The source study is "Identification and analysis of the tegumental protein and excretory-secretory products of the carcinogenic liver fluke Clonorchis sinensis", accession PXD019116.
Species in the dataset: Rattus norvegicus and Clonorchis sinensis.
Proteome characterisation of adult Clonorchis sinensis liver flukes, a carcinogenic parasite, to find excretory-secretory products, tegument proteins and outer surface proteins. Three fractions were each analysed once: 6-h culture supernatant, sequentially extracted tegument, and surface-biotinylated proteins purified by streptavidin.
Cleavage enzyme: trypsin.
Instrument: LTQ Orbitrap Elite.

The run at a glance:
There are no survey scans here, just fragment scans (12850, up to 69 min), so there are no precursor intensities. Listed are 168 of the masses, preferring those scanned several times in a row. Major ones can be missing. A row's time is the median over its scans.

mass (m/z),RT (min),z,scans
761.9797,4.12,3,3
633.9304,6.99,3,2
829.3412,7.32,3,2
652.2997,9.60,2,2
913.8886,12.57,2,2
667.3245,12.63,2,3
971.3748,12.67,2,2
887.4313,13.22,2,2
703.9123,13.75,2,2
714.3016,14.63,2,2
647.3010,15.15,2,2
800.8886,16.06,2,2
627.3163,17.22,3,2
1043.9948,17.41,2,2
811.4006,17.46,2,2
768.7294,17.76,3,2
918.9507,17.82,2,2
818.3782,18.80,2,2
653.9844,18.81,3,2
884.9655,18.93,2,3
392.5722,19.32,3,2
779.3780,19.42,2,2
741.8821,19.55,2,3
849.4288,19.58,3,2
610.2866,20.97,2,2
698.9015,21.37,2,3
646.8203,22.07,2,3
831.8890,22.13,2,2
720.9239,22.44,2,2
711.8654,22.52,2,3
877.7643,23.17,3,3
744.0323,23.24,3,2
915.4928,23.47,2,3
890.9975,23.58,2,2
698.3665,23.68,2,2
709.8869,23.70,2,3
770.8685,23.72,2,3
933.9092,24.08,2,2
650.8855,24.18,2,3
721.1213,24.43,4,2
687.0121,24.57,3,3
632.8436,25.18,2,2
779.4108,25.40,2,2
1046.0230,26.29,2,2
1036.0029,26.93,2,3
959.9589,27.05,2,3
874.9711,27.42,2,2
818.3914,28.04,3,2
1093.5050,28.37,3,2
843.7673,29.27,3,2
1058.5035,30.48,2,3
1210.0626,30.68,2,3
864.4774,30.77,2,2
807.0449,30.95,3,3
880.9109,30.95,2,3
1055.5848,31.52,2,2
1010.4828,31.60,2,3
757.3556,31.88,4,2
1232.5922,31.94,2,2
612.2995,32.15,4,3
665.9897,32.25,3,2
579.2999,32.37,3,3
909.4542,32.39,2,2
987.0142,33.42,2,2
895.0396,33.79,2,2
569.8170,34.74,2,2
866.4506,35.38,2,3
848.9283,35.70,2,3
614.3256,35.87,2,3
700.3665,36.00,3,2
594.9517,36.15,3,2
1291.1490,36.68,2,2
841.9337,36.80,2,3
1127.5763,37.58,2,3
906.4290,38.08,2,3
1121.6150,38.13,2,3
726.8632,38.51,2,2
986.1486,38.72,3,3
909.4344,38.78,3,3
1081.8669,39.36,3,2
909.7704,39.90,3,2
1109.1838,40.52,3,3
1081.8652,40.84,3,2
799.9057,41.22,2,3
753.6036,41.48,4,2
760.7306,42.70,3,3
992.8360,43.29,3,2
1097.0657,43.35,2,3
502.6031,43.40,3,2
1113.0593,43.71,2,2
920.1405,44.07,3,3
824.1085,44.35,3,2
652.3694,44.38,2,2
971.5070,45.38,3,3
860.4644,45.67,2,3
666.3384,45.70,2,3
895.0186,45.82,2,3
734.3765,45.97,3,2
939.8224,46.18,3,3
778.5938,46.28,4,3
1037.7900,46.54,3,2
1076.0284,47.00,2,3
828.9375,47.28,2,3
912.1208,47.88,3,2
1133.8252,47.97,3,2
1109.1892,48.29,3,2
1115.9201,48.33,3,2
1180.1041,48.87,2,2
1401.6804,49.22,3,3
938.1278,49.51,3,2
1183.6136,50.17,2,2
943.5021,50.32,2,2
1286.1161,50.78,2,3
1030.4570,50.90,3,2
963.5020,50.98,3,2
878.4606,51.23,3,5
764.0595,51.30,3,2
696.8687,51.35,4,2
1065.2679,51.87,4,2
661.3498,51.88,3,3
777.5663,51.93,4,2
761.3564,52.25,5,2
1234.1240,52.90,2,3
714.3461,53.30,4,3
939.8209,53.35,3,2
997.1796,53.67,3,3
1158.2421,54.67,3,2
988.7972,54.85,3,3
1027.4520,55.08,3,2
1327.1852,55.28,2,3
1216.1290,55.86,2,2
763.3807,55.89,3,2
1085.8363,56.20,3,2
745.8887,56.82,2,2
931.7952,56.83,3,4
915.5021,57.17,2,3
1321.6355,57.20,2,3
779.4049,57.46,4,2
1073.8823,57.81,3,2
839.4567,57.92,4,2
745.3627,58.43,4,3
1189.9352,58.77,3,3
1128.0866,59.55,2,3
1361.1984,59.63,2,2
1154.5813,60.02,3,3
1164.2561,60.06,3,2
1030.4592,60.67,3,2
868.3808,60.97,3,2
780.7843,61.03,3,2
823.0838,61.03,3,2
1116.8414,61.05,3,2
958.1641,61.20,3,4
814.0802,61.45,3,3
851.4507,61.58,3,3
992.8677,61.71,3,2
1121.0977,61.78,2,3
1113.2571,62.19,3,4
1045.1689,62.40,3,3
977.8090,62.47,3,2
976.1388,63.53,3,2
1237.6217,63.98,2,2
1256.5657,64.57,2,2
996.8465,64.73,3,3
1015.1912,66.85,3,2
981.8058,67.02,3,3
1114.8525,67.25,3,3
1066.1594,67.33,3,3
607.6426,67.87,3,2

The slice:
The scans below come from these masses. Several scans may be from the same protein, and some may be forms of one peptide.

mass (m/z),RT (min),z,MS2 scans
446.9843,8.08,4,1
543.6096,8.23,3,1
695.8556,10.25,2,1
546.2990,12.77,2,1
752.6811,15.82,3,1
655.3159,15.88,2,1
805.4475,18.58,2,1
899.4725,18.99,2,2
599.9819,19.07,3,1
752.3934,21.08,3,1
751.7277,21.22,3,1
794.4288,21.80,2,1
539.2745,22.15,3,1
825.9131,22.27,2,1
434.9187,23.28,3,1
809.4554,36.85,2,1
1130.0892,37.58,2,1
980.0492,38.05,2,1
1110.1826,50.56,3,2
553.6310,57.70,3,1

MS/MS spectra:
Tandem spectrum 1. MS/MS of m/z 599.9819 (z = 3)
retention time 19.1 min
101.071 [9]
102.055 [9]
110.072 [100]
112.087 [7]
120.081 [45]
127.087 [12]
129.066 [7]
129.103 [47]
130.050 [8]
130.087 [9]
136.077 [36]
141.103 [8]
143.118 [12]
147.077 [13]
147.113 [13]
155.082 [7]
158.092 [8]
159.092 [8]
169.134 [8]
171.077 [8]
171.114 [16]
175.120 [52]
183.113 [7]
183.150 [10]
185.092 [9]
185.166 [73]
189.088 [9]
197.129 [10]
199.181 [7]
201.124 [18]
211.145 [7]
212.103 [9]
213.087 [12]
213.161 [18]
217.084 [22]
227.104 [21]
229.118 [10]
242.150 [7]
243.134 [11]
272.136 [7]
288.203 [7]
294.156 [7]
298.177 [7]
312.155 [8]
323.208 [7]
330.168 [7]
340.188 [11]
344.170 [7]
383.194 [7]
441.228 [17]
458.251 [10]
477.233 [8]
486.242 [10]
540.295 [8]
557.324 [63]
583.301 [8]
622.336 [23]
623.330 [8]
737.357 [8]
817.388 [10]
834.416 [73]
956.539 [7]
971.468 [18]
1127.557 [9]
Marked peaks: [(102.055, "imm(E)"), (110.072, "imm(H)"), (112.087, "imm(R-NH3)"), (136.077, "imm(Y)"), (143.118, "int. VA-CO"), (158.092, "y1-NH3"), (171.114, "int. VA"), (175.120, "y1"), (183.113, "int. VT-H2O"), (185.092, "int. PD-CO"), (185.166, "a2"), (189.088, "int. TD-CO"), (201.124, "int. VT"), (213.087, "int. PD"), (213.161, "b2"), (217.084, "int. TD"), (229.118, "int. DL"), (243.134, "int. LE"), (272.136, "y2-NH3"), (294.156, "int. GVH"), (312.155, "int. PDV"), (330.168, "int. TDL"), (383.194, "int. PDVA"), (477.233, "y8-H2O^2+"), (486.242, "y8^2+"), (622.336, "y5"), (737.357, "y6"), (817.388, "y7-NH3"), (834.416, "y7"), (971.468, "y8"), (1127.557, "y10")]
Putative peptide: LVTDLEGVHPDVAYNR
Confidence: 0.90

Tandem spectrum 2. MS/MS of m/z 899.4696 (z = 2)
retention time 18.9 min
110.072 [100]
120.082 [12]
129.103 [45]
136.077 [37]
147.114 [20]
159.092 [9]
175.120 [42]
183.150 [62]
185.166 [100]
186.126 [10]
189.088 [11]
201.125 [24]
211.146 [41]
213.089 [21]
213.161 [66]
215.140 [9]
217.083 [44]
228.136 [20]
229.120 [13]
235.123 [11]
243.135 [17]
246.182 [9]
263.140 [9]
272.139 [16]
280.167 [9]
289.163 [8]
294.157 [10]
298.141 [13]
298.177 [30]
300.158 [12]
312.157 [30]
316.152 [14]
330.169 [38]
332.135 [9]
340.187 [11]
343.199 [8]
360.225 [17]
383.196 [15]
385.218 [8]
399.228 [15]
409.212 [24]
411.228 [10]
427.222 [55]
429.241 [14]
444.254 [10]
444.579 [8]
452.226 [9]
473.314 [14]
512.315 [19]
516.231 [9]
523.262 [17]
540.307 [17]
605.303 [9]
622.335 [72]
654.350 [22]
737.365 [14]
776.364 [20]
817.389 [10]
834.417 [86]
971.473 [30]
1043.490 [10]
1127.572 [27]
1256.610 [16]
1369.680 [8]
The same neutral mass as scan 1, in a different charge state and at about the same time. Recurring here: that scan's b2, y1, y5, y6, y7, y8 and y10.
Marked peaks: [(110.072, "imm(H)"), (136.077, "imm(Y)"), (175.120, "y1"), (185.166, "a2"), (189.088, "int. TD-CO"), (201.125, "int. VT"), (213.089, "int. PD"), (213.161, "b2"), (215.140, "int. LE-CO"), (217.083, "int. TD"), (229.120, "int. DL"), (235.123, "int. HP"), (243.135, "int. LE"), (272.139, "y2-NH3"), (289.163, "y2"), (294.157, "int. GVH"), (298.141, "int. VTD-H2O"), (300.158, "int. LEG"), (312.157, "int. PDV"), (316.152, "int. VTD"), (330.169, "int. TDL"), (383.196, "int. PDVA"), (399.228, "int. LEGV"), (411.228, "b4-H2O"), (429.241, "b4"), (452.226, "y3"), (523.262, "y4"), (605.303, "y5-NH3"), (622.335, "y5"), (737.365, "y6"), (817.389, "y7-NH3"), (834.417, "y7"), (971.473, "y8"), (1127.572, "y10"), (1256.610, "y11"), (1369.680, "y12")]
Putative peptide: LVTDLEGVHPDVAYNR
Confidence: 0.99

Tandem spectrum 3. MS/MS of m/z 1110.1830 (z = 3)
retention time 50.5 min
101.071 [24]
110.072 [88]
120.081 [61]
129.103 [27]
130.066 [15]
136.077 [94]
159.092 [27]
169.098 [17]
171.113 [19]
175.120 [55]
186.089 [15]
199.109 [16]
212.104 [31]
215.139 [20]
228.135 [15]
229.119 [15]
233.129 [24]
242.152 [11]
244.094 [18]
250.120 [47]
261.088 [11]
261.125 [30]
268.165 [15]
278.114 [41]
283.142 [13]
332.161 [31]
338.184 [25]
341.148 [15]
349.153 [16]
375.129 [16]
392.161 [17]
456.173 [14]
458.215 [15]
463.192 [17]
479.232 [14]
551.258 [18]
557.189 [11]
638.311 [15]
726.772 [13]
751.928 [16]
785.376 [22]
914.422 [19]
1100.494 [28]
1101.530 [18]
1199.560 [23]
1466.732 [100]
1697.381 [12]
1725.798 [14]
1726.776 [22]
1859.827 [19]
Marked peaks: [(101.071, "imm(Q)"), (110.072, "imm(H)"), (120.081, "imm(F)"), (136.077, "imm(Y)"), (159.092, "imm(W)"), (171.113, "int. GL"), (175.120, "y1"), (186.089, "int. NA"), (199.109, "int. TP"), (229.119, "int. DL"), (233.129, "int. PY-CO"), (244.094, "int. QD"), (250.120, "a2"), (261.088, "b2-NH3"), (261.125, "int. PY"), (268.165, "int. PGL"), (278.114, "b2"), (332.161, "int. PYA"), (338.184, "y2"), (349.153, "int. YNA"), (375.129, "b3-NH3"), (392.161, "b3"), (458.215, "y3-NH3"), (463.192, "b4"), (479.232, "int. PYAF"), (638.311, "y4"), (785.376, "y5"), (914.422, "y6"), (1100.494, "y7"), (1199.560, "y8"), (1466.732, "y11"), (1859.827, "y14")]
Putative peptide: NYNAQDLATPYAFYDDPGLVWEFYHYR
Confidence: 0.90

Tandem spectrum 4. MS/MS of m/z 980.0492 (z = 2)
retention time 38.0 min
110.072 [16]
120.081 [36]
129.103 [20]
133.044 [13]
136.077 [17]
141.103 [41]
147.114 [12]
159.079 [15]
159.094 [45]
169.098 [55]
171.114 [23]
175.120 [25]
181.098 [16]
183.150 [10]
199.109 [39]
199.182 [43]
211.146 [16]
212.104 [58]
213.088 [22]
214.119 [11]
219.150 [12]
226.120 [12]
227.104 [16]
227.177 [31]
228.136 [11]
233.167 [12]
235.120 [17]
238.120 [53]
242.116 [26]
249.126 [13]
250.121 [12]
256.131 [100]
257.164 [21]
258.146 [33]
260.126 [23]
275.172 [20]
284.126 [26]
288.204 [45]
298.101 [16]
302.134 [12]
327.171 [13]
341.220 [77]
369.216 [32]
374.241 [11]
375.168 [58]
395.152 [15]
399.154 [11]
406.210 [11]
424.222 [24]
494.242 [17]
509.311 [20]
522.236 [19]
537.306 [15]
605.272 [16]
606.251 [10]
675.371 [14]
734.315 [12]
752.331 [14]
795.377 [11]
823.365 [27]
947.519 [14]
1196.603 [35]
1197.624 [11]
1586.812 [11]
Marked peaks: [(120.081, "imm(F)"), (129.103, "y1-H2O"), (136.077, "imm(Y)"), (147.114, "y1"), (199.182, "a2"), (227.177, "b2"), (257.164, "y2-H2O"), (258.146, "y2-NH3"), (275.172, "y2"), (374.241, "y3"), (675.371, "y6"), (1196.603, "y10")]
Putative peptide: LLPAPTGIPNYFTEAVQK
Confidence: 0.90

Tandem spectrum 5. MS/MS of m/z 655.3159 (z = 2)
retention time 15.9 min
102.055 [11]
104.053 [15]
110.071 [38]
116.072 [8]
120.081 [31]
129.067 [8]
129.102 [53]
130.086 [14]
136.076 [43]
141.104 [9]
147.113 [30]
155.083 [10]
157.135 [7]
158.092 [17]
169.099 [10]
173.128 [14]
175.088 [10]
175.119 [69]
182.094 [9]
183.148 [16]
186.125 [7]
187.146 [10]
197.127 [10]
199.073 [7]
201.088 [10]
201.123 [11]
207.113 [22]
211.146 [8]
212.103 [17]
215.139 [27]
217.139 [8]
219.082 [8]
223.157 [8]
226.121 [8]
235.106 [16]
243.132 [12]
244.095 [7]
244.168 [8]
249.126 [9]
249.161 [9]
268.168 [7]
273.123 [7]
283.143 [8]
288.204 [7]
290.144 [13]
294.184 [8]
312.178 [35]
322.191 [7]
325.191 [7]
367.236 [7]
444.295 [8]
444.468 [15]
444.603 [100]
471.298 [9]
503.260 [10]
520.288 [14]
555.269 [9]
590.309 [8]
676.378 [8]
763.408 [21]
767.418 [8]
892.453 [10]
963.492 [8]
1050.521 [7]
Marked peaks: [(102.055, "imm(E)"), (104.053, "imm(M)"), (120.081, "imm(F)"), (129.067, "b2"), (158.092, "y1-NH3"), (175.119, "y1"), (322.191, "y2"), (503.260, "y4-NH3"), (520.288, "y4"), (676.378, "y6"), (763.408, "y7"), (892.453, "y8"), (963.492, "y9"), (1050.521, "y10")]
Putative peptide: AGMSAESGVPTFR
Confidence: 0.99

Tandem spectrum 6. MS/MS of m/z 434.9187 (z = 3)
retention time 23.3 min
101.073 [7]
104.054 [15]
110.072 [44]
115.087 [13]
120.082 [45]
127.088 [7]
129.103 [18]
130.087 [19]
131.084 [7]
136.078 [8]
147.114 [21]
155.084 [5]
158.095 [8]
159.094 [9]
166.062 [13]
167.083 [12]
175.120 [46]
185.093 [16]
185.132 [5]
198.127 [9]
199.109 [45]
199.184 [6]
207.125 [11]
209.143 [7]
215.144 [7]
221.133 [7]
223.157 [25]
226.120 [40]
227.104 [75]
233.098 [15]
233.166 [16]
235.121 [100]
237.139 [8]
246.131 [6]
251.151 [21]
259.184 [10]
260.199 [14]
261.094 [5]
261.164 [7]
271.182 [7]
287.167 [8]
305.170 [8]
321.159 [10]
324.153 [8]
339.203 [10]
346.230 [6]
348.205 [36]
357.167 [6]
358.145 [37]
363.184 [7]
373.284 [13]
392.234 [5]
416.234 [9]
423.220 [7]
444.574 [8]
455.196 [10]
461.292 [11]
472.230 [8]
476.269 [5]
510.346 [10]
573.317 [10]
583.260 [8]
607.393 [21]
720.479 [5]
Marked peaks: [(101.073, "imm(Q)"), (104.054, "imm(M)"), (110.072, "imm(H)"), (129.103, "y1-H2O"), (130.087, "y1-NH3"), (147.114, "y1"), (199.109, "a2"), (227.104, "b2"), (260.199, "y2"), (339.203, "int. PQL"), (348.205, "int. LPH"), (358.145, "b3"), (373.284, "y3"), (455.196, "b4"), (461.292, "int. LPHI"), (510.346, "y4"), (573.317, "int. PQLPH"), (583.260, "b5"), (607.393, "y5"), (720.479, "y6")]
Putative peptide: PEMPQLPHILK
Confidence: 0.99

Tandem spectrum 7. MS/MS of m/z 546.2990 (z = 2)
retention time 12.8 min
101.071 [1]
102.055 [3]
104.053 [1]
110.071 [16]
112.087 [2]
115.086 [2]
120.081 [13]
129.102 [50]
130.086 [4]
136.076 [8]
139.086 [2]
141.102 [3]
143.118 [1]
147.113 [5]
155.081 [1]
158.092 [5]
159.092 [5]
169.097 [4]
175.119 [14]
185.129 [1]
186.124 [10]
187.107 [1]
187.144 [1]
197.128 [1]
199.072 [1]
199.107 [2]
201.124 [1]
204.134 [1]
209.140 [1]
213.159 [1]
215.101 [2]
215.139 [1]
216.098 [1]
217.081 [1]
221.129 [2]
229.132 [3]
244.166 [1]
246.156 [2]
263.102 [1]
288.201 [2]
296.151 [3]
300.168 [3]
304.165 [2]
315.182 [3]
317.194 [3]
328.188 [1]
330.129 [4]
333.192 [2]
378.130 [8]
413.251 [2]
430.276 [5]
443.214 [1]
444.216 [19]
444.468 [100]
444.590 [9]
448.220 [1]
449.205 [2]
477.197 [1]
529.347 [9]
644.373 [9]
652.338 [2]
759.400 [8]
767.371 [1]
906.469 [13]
Marked peaks: [(112.087, "imm(R-NH3)"), (120.081, "imm(F)"), (158.092, "y1-NH3"), (169.097, "b2-NH3"), (175.119, "y1"), (186.124, "b2"), (229.132, "y2-NH3"), (246.156, "y2"), (300.168, "y3-NH3"), (315.182, "b3-H2O"), (317.194, "y3"), (328.188, "int. DVL"), (330.129, "int. DDV"), (333.192, "b3"), (378.130, "int. FDD"), (413.251, "y4-NH3"), (430.276, "y4"), (443.214, "int. DDVL"), (448.220, "b4"), (477.197, "int. FDDV"), (529.347, "y5"), (644.373, "y6"), (759.400, "y7"), (906.469, "y8")]
Putative peptide: GKFDDVLAAR
Confidence: 0.99

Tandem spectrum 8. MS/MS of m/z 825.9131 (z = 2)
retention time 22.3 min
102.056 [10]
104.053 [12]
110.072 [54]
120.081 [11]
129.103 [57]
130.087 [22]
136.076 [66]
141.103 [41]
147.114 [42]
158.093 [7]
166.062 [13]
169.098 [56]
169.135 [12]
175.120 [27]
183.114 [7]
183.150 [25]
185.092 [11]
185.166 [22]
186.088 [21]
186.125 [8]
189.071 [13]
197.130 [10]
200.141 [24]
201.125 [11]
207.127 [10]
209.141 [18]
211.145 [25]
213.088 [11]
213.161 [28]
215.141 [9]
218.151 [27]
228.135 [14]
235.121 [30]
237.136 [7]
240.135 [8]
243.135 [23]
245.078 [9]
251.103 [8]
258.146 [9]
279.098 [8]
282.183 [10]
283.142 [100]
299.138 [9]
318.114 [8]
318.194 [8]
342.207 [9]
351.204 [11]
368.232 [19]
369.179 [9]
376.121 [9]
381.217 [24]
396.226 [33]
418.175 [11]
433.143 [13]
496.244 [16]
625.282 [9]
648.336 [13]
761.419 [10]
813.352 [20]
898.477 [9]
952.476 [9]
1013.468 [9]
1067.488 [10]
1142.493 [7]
Marked peaks: [(102.056, "imm(E)"), (104.053, "imm(M)"), (129.103, "y1-H2O"), (130.087, "y1-NH3"), (136.076, "imm(Y)"), (147.114, "y1"), (183.150, "a2"), (200.141, "y2-H2O"), (201.125, "y2-NH3"), (211.145, "b2"), (218.151, "y2"), (240.135, "int. TVG-H2O"), (258.146, "int. TVG"), (282.183, "b3"), (283.142, "int. PAN"), (318.114, "int. GME"), (368.232, "a4"), (376.121, "int. MED"), (381.217, "y3"), (396.226, "b4"), (433.143, "int. GMED"), (496.244, "y4"), (625.282, "y5"), (813.352, "y7"), (1013.468, "y9")]
Putative peptide: IPANIETVGMEDYAK
Confidence: 0.99

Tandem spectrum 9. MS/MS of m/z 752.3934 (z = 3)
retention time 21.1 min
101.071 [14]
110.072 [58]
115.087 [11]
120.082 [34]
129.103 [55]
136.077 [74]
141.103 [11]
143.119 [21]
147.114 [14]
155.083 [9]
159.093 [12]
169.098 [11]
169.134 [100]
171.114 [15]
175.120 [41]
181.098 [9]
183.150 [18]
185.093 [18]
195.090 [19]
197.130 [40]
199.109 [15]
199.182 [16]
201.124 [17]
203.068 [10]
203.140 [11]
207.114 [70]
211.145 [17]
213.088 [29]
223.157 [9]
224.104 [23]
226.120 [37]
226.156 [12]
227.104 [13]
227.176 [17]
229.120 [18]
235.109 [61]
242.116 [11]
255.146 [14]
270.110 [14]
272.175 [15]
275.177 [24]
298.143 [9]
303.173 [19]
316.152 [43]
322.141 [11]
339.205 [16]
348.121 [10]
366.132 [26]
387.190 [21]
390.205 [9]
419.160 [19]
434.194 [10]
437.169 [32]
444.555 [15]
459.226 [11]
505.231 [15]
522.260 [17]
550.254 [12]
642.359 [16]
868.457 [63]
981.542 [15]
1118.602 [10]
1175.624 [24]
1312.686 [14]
Marked peaks: [(101.071, "imm(Q)"), (110.072, "imm(H)"), (120.082, "imm(F)"), (175.120, "y1"), (224.104, "b3-H2O"), (242.116, "b3"), (255.146, "y2-NH3"), (272.175, "y2"), (339.205, "int. PQL"), (459.226, "int. PVFD"), (642.359, "y5"), (868.457, "y7"), (981.542, "y8"), (1118.602, "y9"), (1175.624, "y10"), (1312.686, "y11")]
Putative peptide: GSPVFDPQLHGHIPEEQLPR via the M+2 peak
Confidence: 0.85

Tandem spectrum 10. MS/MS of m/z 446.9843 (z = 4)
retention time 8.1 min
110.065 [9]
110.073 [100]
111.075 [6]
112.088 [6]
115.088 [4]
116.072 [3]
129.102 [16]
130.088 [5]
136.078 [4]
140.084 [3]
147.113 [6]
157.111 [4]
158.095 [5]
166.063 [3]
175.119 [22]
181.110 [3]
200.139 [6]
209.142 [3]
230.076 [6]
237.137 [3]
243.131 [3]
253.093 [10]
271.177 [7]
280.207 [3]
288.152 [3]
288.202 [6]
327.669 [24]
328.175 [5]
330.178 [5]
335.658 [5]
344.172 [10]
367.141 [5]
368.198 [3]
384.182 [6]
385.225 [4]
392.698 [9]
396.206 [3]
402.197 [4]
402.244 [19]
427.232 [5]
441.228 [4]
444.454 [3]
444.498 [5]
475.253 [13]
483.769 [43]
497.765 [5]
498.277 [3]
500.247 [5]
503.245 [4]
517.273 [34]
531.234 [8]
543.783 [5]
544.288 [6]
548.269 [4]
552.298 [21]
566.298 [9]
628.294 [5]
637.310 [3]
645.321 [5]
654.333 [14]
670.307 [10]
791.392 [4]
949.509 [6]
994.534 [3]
Marked peaks: [(110.073, "imm(H)"), (111.075, "imm(H) isotope"), (112.088, "imm(R-NH3)"), (158.095, "y1-NH3"), (175.119, "y1"), (230.076, "int. DN"), (253.093, "int. HD"), (271.177, "y2-NH3"), (288.152, "b2"), (288.202, "y2"), (327.669, "y5^2+"), (335.658, "b5-NH3^2+"), (344.172, "b5^2+"), (384.182, "b3-H2O"), (385.225, "y3-NH3"), (392.698, "b6^2+"), (396.206, "y6^2+"), (402.197, "b3"), (402.244, "y3"), (441.228, "b7^2+"), (497.765, "b8^2+"), (500.247, "y4-NH3"), (517.273, "y4"), (531.234, "b4"), (566.298, "b9^2+"), (637.310, "y5-NH3"), (654.333, "y5"), (670.307, "b5-NH3"), (791.392, "y6"), (994.534, "b8")]
Putative peptide: RMNERPPLHHDNLR
Confidence: 0.99

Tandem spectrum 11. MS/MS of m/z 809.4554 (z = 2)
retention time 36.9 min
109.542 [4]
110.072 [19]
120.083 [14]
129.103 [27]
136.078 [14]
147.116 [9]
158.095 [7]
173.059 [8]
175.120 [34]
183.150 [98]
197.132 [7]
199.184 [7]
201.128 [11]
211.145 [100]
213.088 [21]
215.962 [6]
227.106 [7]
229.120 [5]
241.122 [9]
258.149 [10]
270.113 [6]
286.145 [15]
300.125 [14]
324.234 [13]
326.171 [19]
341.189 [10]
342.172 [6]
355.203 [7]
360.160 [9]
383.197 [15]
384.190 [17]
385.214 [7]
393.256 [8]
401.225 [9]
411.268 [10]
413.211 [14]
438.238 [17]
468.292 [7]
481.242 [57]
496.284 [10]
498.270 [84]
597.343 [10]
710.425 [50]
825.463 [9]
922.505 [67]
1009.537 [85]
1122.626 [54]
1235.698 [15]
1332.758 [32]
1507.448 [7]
Marked peaks: [(158.095, "y1-NH3"), (173.059, "b2"), (175.120, "y1"), (183.150, "int. LP-CO"), (197.132, "int. VP"), (211.145, "int. LP"), (213.088, "int. PD"), (227.106, "int. PE"), (229.120, "int. DL"), (258.149, "a3"), (286.145, "b3"), (326.171, "int. PDL"), (355.203, "a4"), (383.197, "b4"), (384.190, "y3-NH3"), (401.225, "y3"), (481.242, "y4-NH3"), (496.284, "b5"), (498.270, "y4"), (597.343, "y5"), (710.425, "y6"), (825.463, "y7"), (922.505, "y8"), (1009.537, "y9"), (1122.626, "y10"), (1235.698, "y11"), (1332.758, "y12")]
Putative peptide: DGLPLISPDLVPPER
Confidence: 0.99

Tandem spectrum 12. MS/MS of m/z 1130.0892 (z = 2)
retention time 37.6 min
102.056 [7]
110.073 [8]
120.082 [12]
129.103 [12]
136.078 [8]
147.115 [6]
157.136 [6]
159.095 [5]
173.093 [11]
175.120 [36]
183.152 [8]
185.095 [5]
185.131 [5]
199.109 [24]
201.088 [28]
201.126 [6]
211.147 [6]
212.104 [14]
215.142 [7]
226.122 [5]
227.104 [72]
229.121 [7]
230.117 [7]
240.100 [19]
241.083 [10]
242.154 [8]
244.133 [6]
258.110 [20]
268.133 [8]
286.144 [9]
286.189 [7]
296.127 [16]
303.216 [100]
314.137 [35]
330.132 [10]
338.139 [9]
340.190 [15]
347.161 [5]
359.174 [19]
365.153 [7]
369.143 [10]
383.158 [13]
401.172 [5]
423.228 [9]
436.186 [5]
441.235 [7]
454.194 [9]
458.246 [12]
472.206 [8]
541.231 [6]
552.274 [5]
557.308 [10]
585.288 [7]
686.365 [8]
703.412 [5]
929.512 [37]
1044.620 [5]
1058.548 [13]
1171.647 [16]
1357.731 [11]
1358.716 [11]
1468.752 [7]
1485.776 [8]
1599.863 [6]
Marked peaks: [(102.056, "imm(E)"), (159.095, "imm(W)"), (175.120, "y1"), (268.133, "b3-H2O"), (286.144, "b3"), (286.189, "y2-NH3"), (296.127, "int. SPE-H2O"), (303.216, "y2"), (314.137, "int. SPE"), (340.190, "int. LEP"), (401.172, "int. SPES"), (441.235, "int. PELT"), (472.206, "int. PESSA"), (585.288, "int. PESSAL"), (703.412, "y6"), (929.512, "y8"), (1058.548, "y9"), (1171.647, "y10"), (1357.731, "y11"), (1468.752, "y12-NH3"), (1485.776, "y12")]
Putative peptide: TSPESSALQWLEPELTADKR via the M+1 peak
Confidence: 0.90

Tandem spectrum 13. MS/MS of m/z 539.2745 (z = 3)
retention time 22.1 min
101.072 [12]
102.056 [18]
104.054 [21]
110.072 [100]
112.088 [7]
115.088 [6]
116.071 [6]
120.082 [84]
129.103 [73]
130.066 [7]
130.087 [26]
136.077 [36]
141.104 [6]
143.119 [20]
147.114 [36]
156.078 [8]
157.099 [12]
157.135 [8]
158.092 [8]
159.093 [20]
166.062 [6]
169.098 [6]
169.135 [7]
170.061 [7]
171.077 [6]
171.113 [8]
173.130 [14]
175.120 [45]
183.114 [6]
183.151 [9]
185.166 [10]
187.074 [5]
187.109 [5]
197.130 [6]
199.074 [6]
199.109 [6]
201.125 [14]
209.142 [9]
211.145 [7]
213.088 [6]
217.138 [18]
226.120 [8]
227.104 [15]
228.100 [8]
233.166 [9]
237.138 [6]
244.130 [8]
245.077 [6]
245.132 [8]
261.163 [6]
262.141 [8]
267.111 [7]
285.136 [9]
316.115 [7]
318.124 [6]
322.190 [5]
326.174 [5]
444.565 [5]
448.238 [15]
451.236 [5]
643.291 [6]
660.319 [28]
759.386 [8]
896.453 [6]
Marked peaks: [(102.056, "imm(E)"), (110.072, "imm(H)"), (112.088, "imm(R-NH3)"), (120.082, "imm(F)"), (129.103, "a2"), (157.099, "b2"), (158.092, "y1-NH3"), (169.135, "int. VP-CO"), (173.130, "int. TV-CO"), (175.120, "y1"), (183.114, "int. TV-H2O"), (197.130, "int. VP"), (201.125, "int. TV"), (209.142, "int. HV-CO"), (213.088, "int. PD"), (226.120, "b3-H2O"), (237.138, "int. HV"), (244.130, "b3"), (285.136, "int. FH"), (318.124, "y2-NH3"), (326.174, "int. PDI"), (448.238, "y3"), (643.291, "y5-NH3"), (660.319, "y5"), (759.386, "y6"), (896.453, "y7")]
Putative peptide: VGSTVEFHVPDIC(+57.02)R
Confidence: 0.99

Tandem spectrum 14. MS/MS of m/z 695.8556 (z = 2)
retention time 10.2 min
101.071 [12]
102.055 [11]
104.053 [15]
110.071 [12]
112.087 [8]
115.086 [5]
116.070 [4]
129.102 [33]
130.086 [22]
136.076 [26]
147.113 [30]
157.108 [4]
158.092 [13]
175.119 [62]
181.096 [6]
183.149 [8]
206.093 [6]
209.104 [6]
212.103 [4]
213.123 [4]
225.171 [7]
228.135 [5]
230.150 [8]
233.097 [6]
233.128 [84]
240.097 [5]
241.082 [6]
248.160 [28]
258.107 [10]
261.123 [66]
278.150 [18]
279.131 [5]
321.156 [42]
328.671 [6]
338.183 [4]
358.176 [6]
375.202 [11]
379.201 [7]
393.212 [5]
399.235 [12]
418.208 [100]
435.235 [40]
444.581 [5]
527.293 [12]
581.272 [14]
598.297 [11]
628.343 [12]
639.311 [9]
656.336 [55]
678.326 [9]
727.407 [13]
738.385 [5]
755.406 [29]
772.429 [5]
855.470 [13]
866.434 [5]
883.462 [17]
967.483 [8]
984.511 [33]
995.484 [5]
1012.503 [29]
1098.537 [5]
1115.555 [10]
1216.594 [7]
Marked peaks: [(101.071, "imm(Q)"), (102.055, "imm(E)"), (104.053, "imm(M)"), (112.087, "imm(R-NH3)"), (129.102, "y1-H2O"), (130.086, "y1-NH3"), (147.113, "y1"), (230.150, "y2-H2O"), (248.160, "y2"), (328.671, "b5^2+"), (379.201, "y3"), (399.235, "b3"), (527.293, "b4"), (628.343, "a5"), (639.311, "b5-NH3"), (656.336, "b5"), (727.407, "a6"), (755.406, "b6"), (855.470, "a7"), (866.434, "b7-NH3"), (883.462, "b7"), (984.511, "a8"), (995.484, "b8-NH3"), (1012.503, "b8"), (1216.594, "y10-H2O")]
Putative peptide: RIEQEVQEMTK
Confidence: 0.99

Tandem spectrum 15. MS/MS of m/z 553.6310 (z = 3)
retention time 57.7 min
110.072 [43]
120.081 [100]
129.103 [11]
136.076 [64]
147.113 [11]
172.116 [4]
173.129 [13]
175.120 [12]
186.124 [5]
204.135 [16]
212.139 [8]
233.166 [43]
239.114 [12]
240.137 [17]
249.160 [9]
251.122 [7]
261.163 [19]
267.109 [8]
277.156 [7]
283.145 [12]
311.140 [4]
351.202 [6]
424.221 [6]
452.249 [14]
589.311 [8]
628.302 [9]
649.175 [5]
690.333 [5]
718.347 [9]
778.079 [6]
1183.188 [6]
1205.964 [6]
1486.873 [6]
Marked peaks: [(110.072, "imm(H)"), (120.081, "imm(F)"), (129.103, "y1-H2O"), (136.076, "imm(Y)"), (147.113, "y1"), (186.124, "y2-H2O"), (204.135, "y2"), (239.114, "int. HT"), (240.137, "b3-H2O"), (249.160, "int. LY-CO"), (267.109, "int. EH"), (277.156, "int. LY"), (283.145, "int. YF-CO"), (311.140, "int. YF"), (351.202, "y3"), (424.221, "int. FLY"), (452.249, "y4"), (589.311, "y5"), (718.347, "y6")]
Putative peptide: GSLFLYFLEHTFGK
Confidence: 0.90

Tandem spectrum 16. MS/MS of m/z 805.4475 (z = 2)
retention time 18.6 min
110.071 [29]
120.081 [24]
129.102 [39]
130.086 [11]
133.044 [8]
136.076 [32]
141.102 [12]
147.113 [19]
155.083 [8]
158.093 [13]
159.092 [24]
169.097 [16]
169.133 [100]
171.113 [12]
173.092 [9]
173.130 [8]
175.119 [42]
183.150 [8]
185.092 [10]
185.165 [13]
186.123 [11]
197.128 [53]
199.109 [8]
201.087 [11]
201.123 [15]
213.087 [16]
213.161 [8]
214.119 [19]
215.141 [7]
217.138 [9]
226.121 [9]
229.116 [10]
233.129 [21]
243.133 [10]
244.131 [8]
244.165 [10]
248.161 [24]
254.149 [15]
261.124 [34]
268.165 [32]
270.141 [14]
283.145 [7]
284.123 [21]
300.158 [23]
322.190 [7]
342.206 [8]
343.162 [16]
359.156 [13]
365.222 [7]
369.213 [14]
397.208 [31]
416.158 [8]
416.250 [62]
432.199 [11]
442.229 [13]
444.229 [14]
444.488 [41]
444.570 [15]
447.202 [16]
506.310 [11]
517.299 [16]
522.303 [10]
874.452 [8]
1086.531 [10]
Marked peaks: [(129.102, "a2"), (130.086, "y1-NH3"), (147.113, "y1"), (248.161, "y2"), (254.149, "b3"), (416.250, "y4"), (517.299, "y5")]
Putative peptide: GVPVAEVNVEVTPATK
Confidence: 0.90

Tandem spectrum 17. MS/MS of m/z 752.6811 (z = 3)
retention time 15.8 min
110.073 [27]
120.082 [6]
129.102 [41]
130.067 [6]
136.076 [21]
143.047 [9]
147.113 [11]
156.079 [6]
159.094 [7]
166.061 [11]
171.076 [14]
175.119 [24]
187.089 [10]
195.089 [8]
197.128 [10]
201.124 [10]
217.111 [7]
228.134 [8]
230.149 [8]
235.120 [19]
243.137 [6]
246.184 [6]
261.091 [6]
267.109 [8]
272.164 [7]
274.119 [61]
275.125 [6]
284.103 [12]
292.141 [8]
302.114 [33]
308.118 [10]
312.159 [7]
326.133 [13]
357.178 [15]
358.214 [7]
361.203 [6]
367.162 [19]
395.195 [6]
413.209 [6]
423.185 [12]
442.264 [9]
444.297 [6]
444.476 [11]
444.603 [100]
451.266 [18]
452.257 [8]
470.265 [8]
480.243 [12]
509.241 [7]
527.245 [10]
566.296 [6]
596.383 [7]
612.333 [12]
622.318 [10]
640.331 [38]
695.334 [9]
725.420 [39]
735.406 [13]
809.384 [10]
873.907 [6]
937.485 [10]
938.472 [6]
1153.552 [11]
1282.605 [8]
Marked peaks: [(110.073, "imm(H)"), (136.076, "imm(Y)"), (159.094, "imm(W)"), (175.119, "y1"), (274.119, "a2"), (284.103, "b2-H2O"), (292.141, "int. PHG"), (302.114, "b2"), (423.185, "int. PHGM"), (451.266, "y3"), (566.296, "y4"), (695.334, "y5"), (809.384, "y6"), (937.485, "y7"), (1153.552, "y9"), (1282.605, "y10")]
Putative peptide: DWIPHGMHETDKNEDIYR
Confidence: 0.99

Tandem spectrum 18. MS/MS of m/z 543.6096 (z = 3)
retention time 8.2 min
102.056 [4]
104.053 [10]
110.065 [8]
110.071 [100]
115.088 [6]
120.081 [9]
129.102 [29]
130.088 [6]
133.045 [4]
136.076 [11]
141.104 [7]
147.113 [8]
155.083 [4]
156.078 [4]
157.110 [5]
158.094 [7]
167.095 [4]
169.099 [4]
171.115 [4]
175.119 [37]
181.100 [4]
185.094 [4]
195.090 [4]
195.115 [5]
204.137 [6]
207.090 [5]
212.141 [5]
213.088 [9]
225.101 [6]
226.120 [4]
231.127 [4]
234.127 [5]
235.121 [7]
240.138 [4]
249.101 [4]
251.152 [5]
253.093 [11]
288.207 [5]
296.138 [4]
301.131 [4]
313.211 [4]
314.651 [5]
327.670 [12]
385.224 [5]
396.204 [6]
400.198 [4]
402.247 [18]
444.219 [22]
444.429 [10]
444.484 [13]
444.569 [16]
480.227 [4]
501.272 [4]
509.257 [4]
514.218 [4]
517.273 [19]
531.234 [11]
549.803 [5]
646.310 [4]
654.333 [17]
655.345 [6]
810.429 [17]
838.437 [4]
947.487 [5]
Against scan 10, the neutral mass is about 156.10 Da lighter. The peaks in common include scan 10's y1, y2, y3, y4, y5, y5^2+ and y6^2+. Moved by the same mass, divided by the ion's charge: scan 10's b6^2+ to 314.651 (b5^2+ here), b8 to 838.437 (b7 here).
Marked peaks: [(102.056, "imm(E)"), (104.053, "imm(M)"), (110.071, "imm(H)"), (157.110, "y1-H2O"), (158.094, "y1-NH3"), (175.119, "y1"), (195.115, "int. PP"), (225.101, "int. HD-CO"), (251.152, "int. LH"), (253.093, "int. HD"), (288.207, "y2"), (314.651, "b5^2+"), (327.670, "y5^2+"), (385.224, "y3-NH3"), (396.204, "y6^2+"), (400.198, "int. NER"), (402.247, "y3"), (480.227, "int. HDNL"), (501.272, "y8^2+"), (514.218, "b4-NH3"), (517.273, "y4"), (531.234, "b4"), (549.803, "y9^2+"), (654.333, "y5"), (810.429, "a7"), (838.437, "b7")]
Putative peptide: MNERPPLHHDNLR
Confidence: 0.99

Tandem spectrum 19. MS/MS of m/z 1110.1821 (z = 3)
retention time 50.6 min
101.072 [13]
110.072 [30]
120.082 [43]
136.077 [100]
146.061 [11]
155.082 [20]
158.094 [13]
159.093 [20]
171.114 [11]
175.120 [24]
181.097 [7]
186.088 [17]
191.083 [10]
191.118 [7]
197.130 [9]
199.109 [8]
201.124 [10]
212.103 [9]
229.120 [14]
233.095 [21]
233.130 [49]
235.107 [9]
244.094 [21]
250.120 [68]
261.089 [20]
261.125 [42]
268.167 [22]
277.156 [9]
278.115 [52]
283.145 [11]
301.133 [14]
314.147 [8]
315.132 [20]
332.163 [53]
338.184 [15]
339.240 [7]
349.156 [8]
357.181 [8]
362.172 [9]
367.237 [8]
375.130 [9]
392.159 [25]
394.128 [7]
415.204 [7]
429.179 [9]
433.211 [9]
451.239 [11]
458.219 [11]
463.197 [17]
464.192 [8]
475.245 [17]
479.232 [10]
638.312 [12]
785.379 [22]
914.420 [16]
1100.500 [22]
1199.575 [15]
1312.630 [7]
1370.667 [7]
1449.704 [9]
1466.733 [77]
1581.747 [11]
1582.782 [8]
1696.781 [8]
The same precursor as scan 3 and at about the same time. Shared peaks include scan 3's y1, y2, y4, y5, y6, y7, y8 and y11.
Marked peaks: [(101.072, "imm(Q)"), (110.072, "imm(H)"), (120.082, "imm(F)"), (136.077, "imm(Y)"), (155.082, "int. PG"), (158.094, "y1-NH3"), (159.093, "imm(W)"), (171.114, "int. GL"), (175.120, "y1"), (181.097, "int. TP-H2O"), (186.088, "int. NA"), (199.109, "int. TP"), (201.124, "int. DL-CO"), (229.120, "int. DL"), (233.130, "int. PY-CO"), (235.107, "int. YA"), (244.094, "int. QD"), (250.120, "a2"), (261.089, "b2-NH3"), (261.125, "int. PY"), (268.167, "int. PGL"), (278.115, "b2"), (301.133, "int. YH"), (314.147, "int. NAQ"), (315.132, "int. AQD"), (332.163, "int. PYA"), (338.184, "y2"), (349.156, "int. YNA"), (357.181, "int. QDL"), (362.172, "int. TPY"), (367.237, "int. PGLV"), (375.130, "b3-NH3"), (392.159, "b3"), (394.128, "int. YDD"), (415.204, "int. VWE"), (429.179, "int. NAQD"), (433.211, "int. ATPY"), (458.219, "y3-NH3"), (463.197, "b4"), (475.245, "y3"), (479.232, "int. PYAF"), (638.312, "y4"), (785.379, "y5"), (914.420, "y6"), (1100.500, "y7"), (1199.575, "y8"), (1449.704, "y11-NH3"), (1466.733, "y11"), (1581.747, "y12"), (1696.781, "y13")]
Putative peptide: NYNAQDLATPYAFYDDPGLVWEFYHYR
Confidence: 0.99

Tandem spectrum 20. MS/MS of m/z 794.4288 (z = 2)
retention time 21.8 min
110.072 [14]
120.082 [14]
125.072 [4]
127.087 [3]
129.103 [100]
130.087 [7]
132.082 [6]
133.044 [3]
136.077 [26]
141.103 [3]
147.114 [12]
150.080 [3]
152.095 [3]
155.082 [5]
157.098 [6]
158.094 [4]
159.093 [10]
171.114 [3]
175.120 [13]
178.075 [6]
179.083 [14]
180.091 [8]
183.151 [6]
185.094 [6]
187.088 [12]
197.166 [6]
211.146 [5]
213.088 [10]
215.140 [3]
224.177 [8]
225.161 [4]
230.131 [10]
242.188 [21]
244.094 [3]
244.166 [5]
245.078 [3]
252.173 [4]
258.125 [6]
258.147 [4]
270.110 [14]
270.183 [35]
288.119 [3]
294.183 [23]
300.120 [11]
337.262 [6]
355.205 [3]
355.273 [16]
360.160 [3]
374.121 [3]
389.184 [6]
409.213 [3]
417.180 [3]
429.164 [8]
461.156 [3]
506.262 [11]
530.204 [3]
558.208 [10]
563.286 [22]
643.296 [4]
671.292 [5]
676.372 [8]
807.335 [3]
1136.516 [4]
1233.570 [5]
Marked peaks: [(120.082, "imm(F)"), (129.103, "y1-H2O"), (130.087, "y1-NH3"), (147.114, "y1"), (224.177, "b2-H2O"), (225.161, "b2-NH3"), (242.188, "b2"), (270.110, "int. GPD"), (294.183, "y2"), (300.120, "int. PSD"), (337.262, "b3-H2O"), (355.273, "b3"), (360.160, "int. PDF"), (374.121, "int. DEE"), (409.213, "y3"), (417.180, "int. GPDF"), (429.164, "int. PSDE"), (461.156, "int. SDEE"), (506.262, "y4"), (558.208, "int. PSDEE"), (563.286, "y5"), (671.292, "int. PSDEEL"), (676.372, "y6"), (1136.516, "y10"), (1233.570, "y11")]
Putative peptide: IKLPSDEELGPDFK
Confidence: 0.99

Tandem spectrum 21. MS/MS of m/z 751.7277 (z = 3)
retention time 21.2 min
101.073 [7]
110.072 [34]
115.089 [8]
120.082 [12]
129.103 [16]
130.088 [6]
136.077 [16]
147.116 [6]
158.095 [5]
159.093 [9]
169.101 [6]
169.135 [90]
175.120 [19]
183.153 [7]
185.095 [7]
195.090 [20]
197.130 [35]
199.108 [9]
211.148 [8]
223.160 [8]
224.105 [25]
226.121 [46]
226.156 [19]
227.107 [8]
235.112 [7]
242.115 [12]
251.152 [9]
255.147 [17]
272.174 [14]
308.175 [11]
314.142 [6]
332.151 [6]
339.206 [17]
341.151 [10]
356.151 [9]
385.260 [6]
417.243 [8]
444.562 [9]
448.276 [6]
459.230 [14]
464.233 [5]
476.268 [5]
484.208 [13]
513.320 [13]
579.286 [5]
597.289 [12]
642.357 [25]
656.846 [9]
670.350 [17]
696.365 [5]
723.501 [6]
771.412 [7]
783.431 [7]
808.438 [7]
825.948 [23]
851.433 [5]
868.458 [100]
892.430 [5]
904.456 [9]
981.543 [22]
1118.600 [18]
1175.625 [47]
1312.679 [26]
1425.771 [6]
Marked peaks: [(101.073, "imm(Q)"), (110.072, "imm(H)"), (120.082, "imm(F)"), (158.095, "y1-NH3"), (169.135, "int. PV-CO"), (175.120, "y1"), (185.095, "int. SP"), (195.090, "int. HG"), (197.130, "int. PV"), (199.108, "int. PE-CO"), (224.105, "b3-H2O"), (226.121, "int. PQ"), (227.107, "int. PE"), (242.115, "b3"), (251.152, "int. LH"), (255.147, "y2-NH3"), (272.174, "y2"), (308.175, "int. LHG"), (332.151, "int. HGH"), (339.206, "int. PQL"), (341.151, "int. DPQ"), (385.260, "y3"), (459.230, "int. PVFD"), (476.268, "int. PQLH"), (484.208, "int. PEEQ"), (513.320, "y4"), (597.289, "int. PEEQL"), (642.357, "y5"), (656.846, "y11^2+"), (670.350, "int. PQLHGH"), (771.412, "y6"), (825.948, "y14^2+"), (851.433, "y7-NH3"), (868.458, "y7"), (981.543, "y8"), (1118.600, "y9"), (1175.625, "y10"), (1312.679, "y11"), (1425.771, "y12")]
Putative peptide: GSPVFDPQLHGHIPEEQLPR
Confidence: 0.99

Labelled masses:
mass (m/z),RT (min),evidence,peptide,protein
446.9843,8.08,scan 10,RMNERPPLHHDNLR,Leukotriene-A4 hydrolase (G7Y9I2)
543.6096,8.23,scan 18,MNERPPLHHDNLR,Leukotriene-A4 hydrolase (G7Y9I2)
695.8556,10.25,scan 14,RIEQEVQEMTK,"NADH dehydrogenase [ubiquinone] 1 beta subcomplex subunit 11, mitochondrial (A0A419PVB9)"
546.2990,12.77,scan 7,GKFDDVLAAR,Transgelin (H2KQ58)
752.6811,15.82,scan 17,DWIPHGMHETDKNEDIYR,"NADH dehydrogenase [ubiquinone] 1 beta subcomplex subunit 11, mitochondrial (A0A419PVB9)"
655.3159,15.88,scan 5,AGMSAESGVPTFR,NAD-dependent protein deacylase (A0A8T1ML30)
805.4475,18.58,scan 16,GVPVAEVNVEVTPATK,NAD-dependent protein deacylase (A0A8T1ML30)
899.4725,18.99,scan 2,LVTDLEGVHPDVAYNR,Leukotriene-A4 hydrolase (G7Y9I2)
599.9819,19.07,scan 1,LVTDLEGVHPDVAYNR,Leukotriene-A4 hydrolase (G7Y9I2)
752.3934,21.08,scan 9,GSPVFDPQLHGHIPEEQLPR via the M+2 peak,NAD-dependent protein deacylase (A0A8T1ML30)
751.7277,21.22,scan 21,GSPVFDPQLHGHIPEEQLPR,NAD-dependent protein deacylase (A0A8T1ML30)
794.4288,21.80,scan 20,IKLPSDEELGPDFK,"NADH dehydrogenase [ubiquinone] 1 beta subcomplex subunit 11, mitochondrial (A0A419PVB9)"
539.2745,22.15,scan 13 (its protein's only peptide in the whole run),VGSTVEFHVPDIC(+57.02)R,Lysosome membrane protein 2 (A0A8T1M0H2) (rests on one peptide)
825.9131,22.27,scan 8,IPANIETVGMEDYAK,Transgelin (H2KQ58)
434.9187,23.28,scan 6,PEMPQLPHILK,"NADH dehydrogenase [ubiquinone] 1 beta subcomplex subunit 11, mitochondrial (A0A419PVB9)"
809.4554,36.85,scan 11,DGLPLISPDLVPPER,"NADH dehydrogenase [ubiquinone] 1 beta subcomplex subunit 11, mitochondrial (A0A419PVB9)"
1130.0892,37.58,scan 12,TSPESSALQWLEPELTADKR via the M+1 peak,Leukotriene-A4 hydrolase (G7Y9I2)
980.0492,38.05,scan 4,LLPAPTGIPNYFTEAVQK,Transgelin (H2KQ58)
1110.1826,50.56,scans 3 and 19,NYNAQDLATPYAFYDDPGLVWEFYHYR,NAD-dependent protein deacylase (A0A8T1ML30)
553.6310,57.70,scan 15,GSLFLYFLEHTFGK,Leukotriene-A4 hydrolase (G7Y9I2)

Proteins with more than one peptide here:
- Scans 1, 2, 10, 12, 15 and 18: 5 peptides of Leukotriene-A4 hydrolase (CLF_103297, G7Y9I2). These scans cover residues 107-126, 365-380, 386-399 and 507-520 of its 612 residues.
- Scans 3, 5, 9, 16, 19 and 21: 4 peptides of NAD-dependent protein deacylase (CSKR_104146, A0A8T1ML30). These scans cover residues 46-58, 66-92, 175-194 and 264-279 of its 303 residues.
- Scans 4, 7 and 8: 3 peptides of Transgelin (CLF_103269, H2KQ58). These scans cover residues 22-31 and 38-70 of its 222 residues.
- Scans 6, 11, 14, 17 and 20: 5 peptides of NADH dehydrogenase [ubiquinone] 1 beta subcomplex subunit 11, mitochondrial (CSKR_105799, A0A419PVB9). These scans cover residues 58-68, 79-107 and 153-181 of its 184 residues.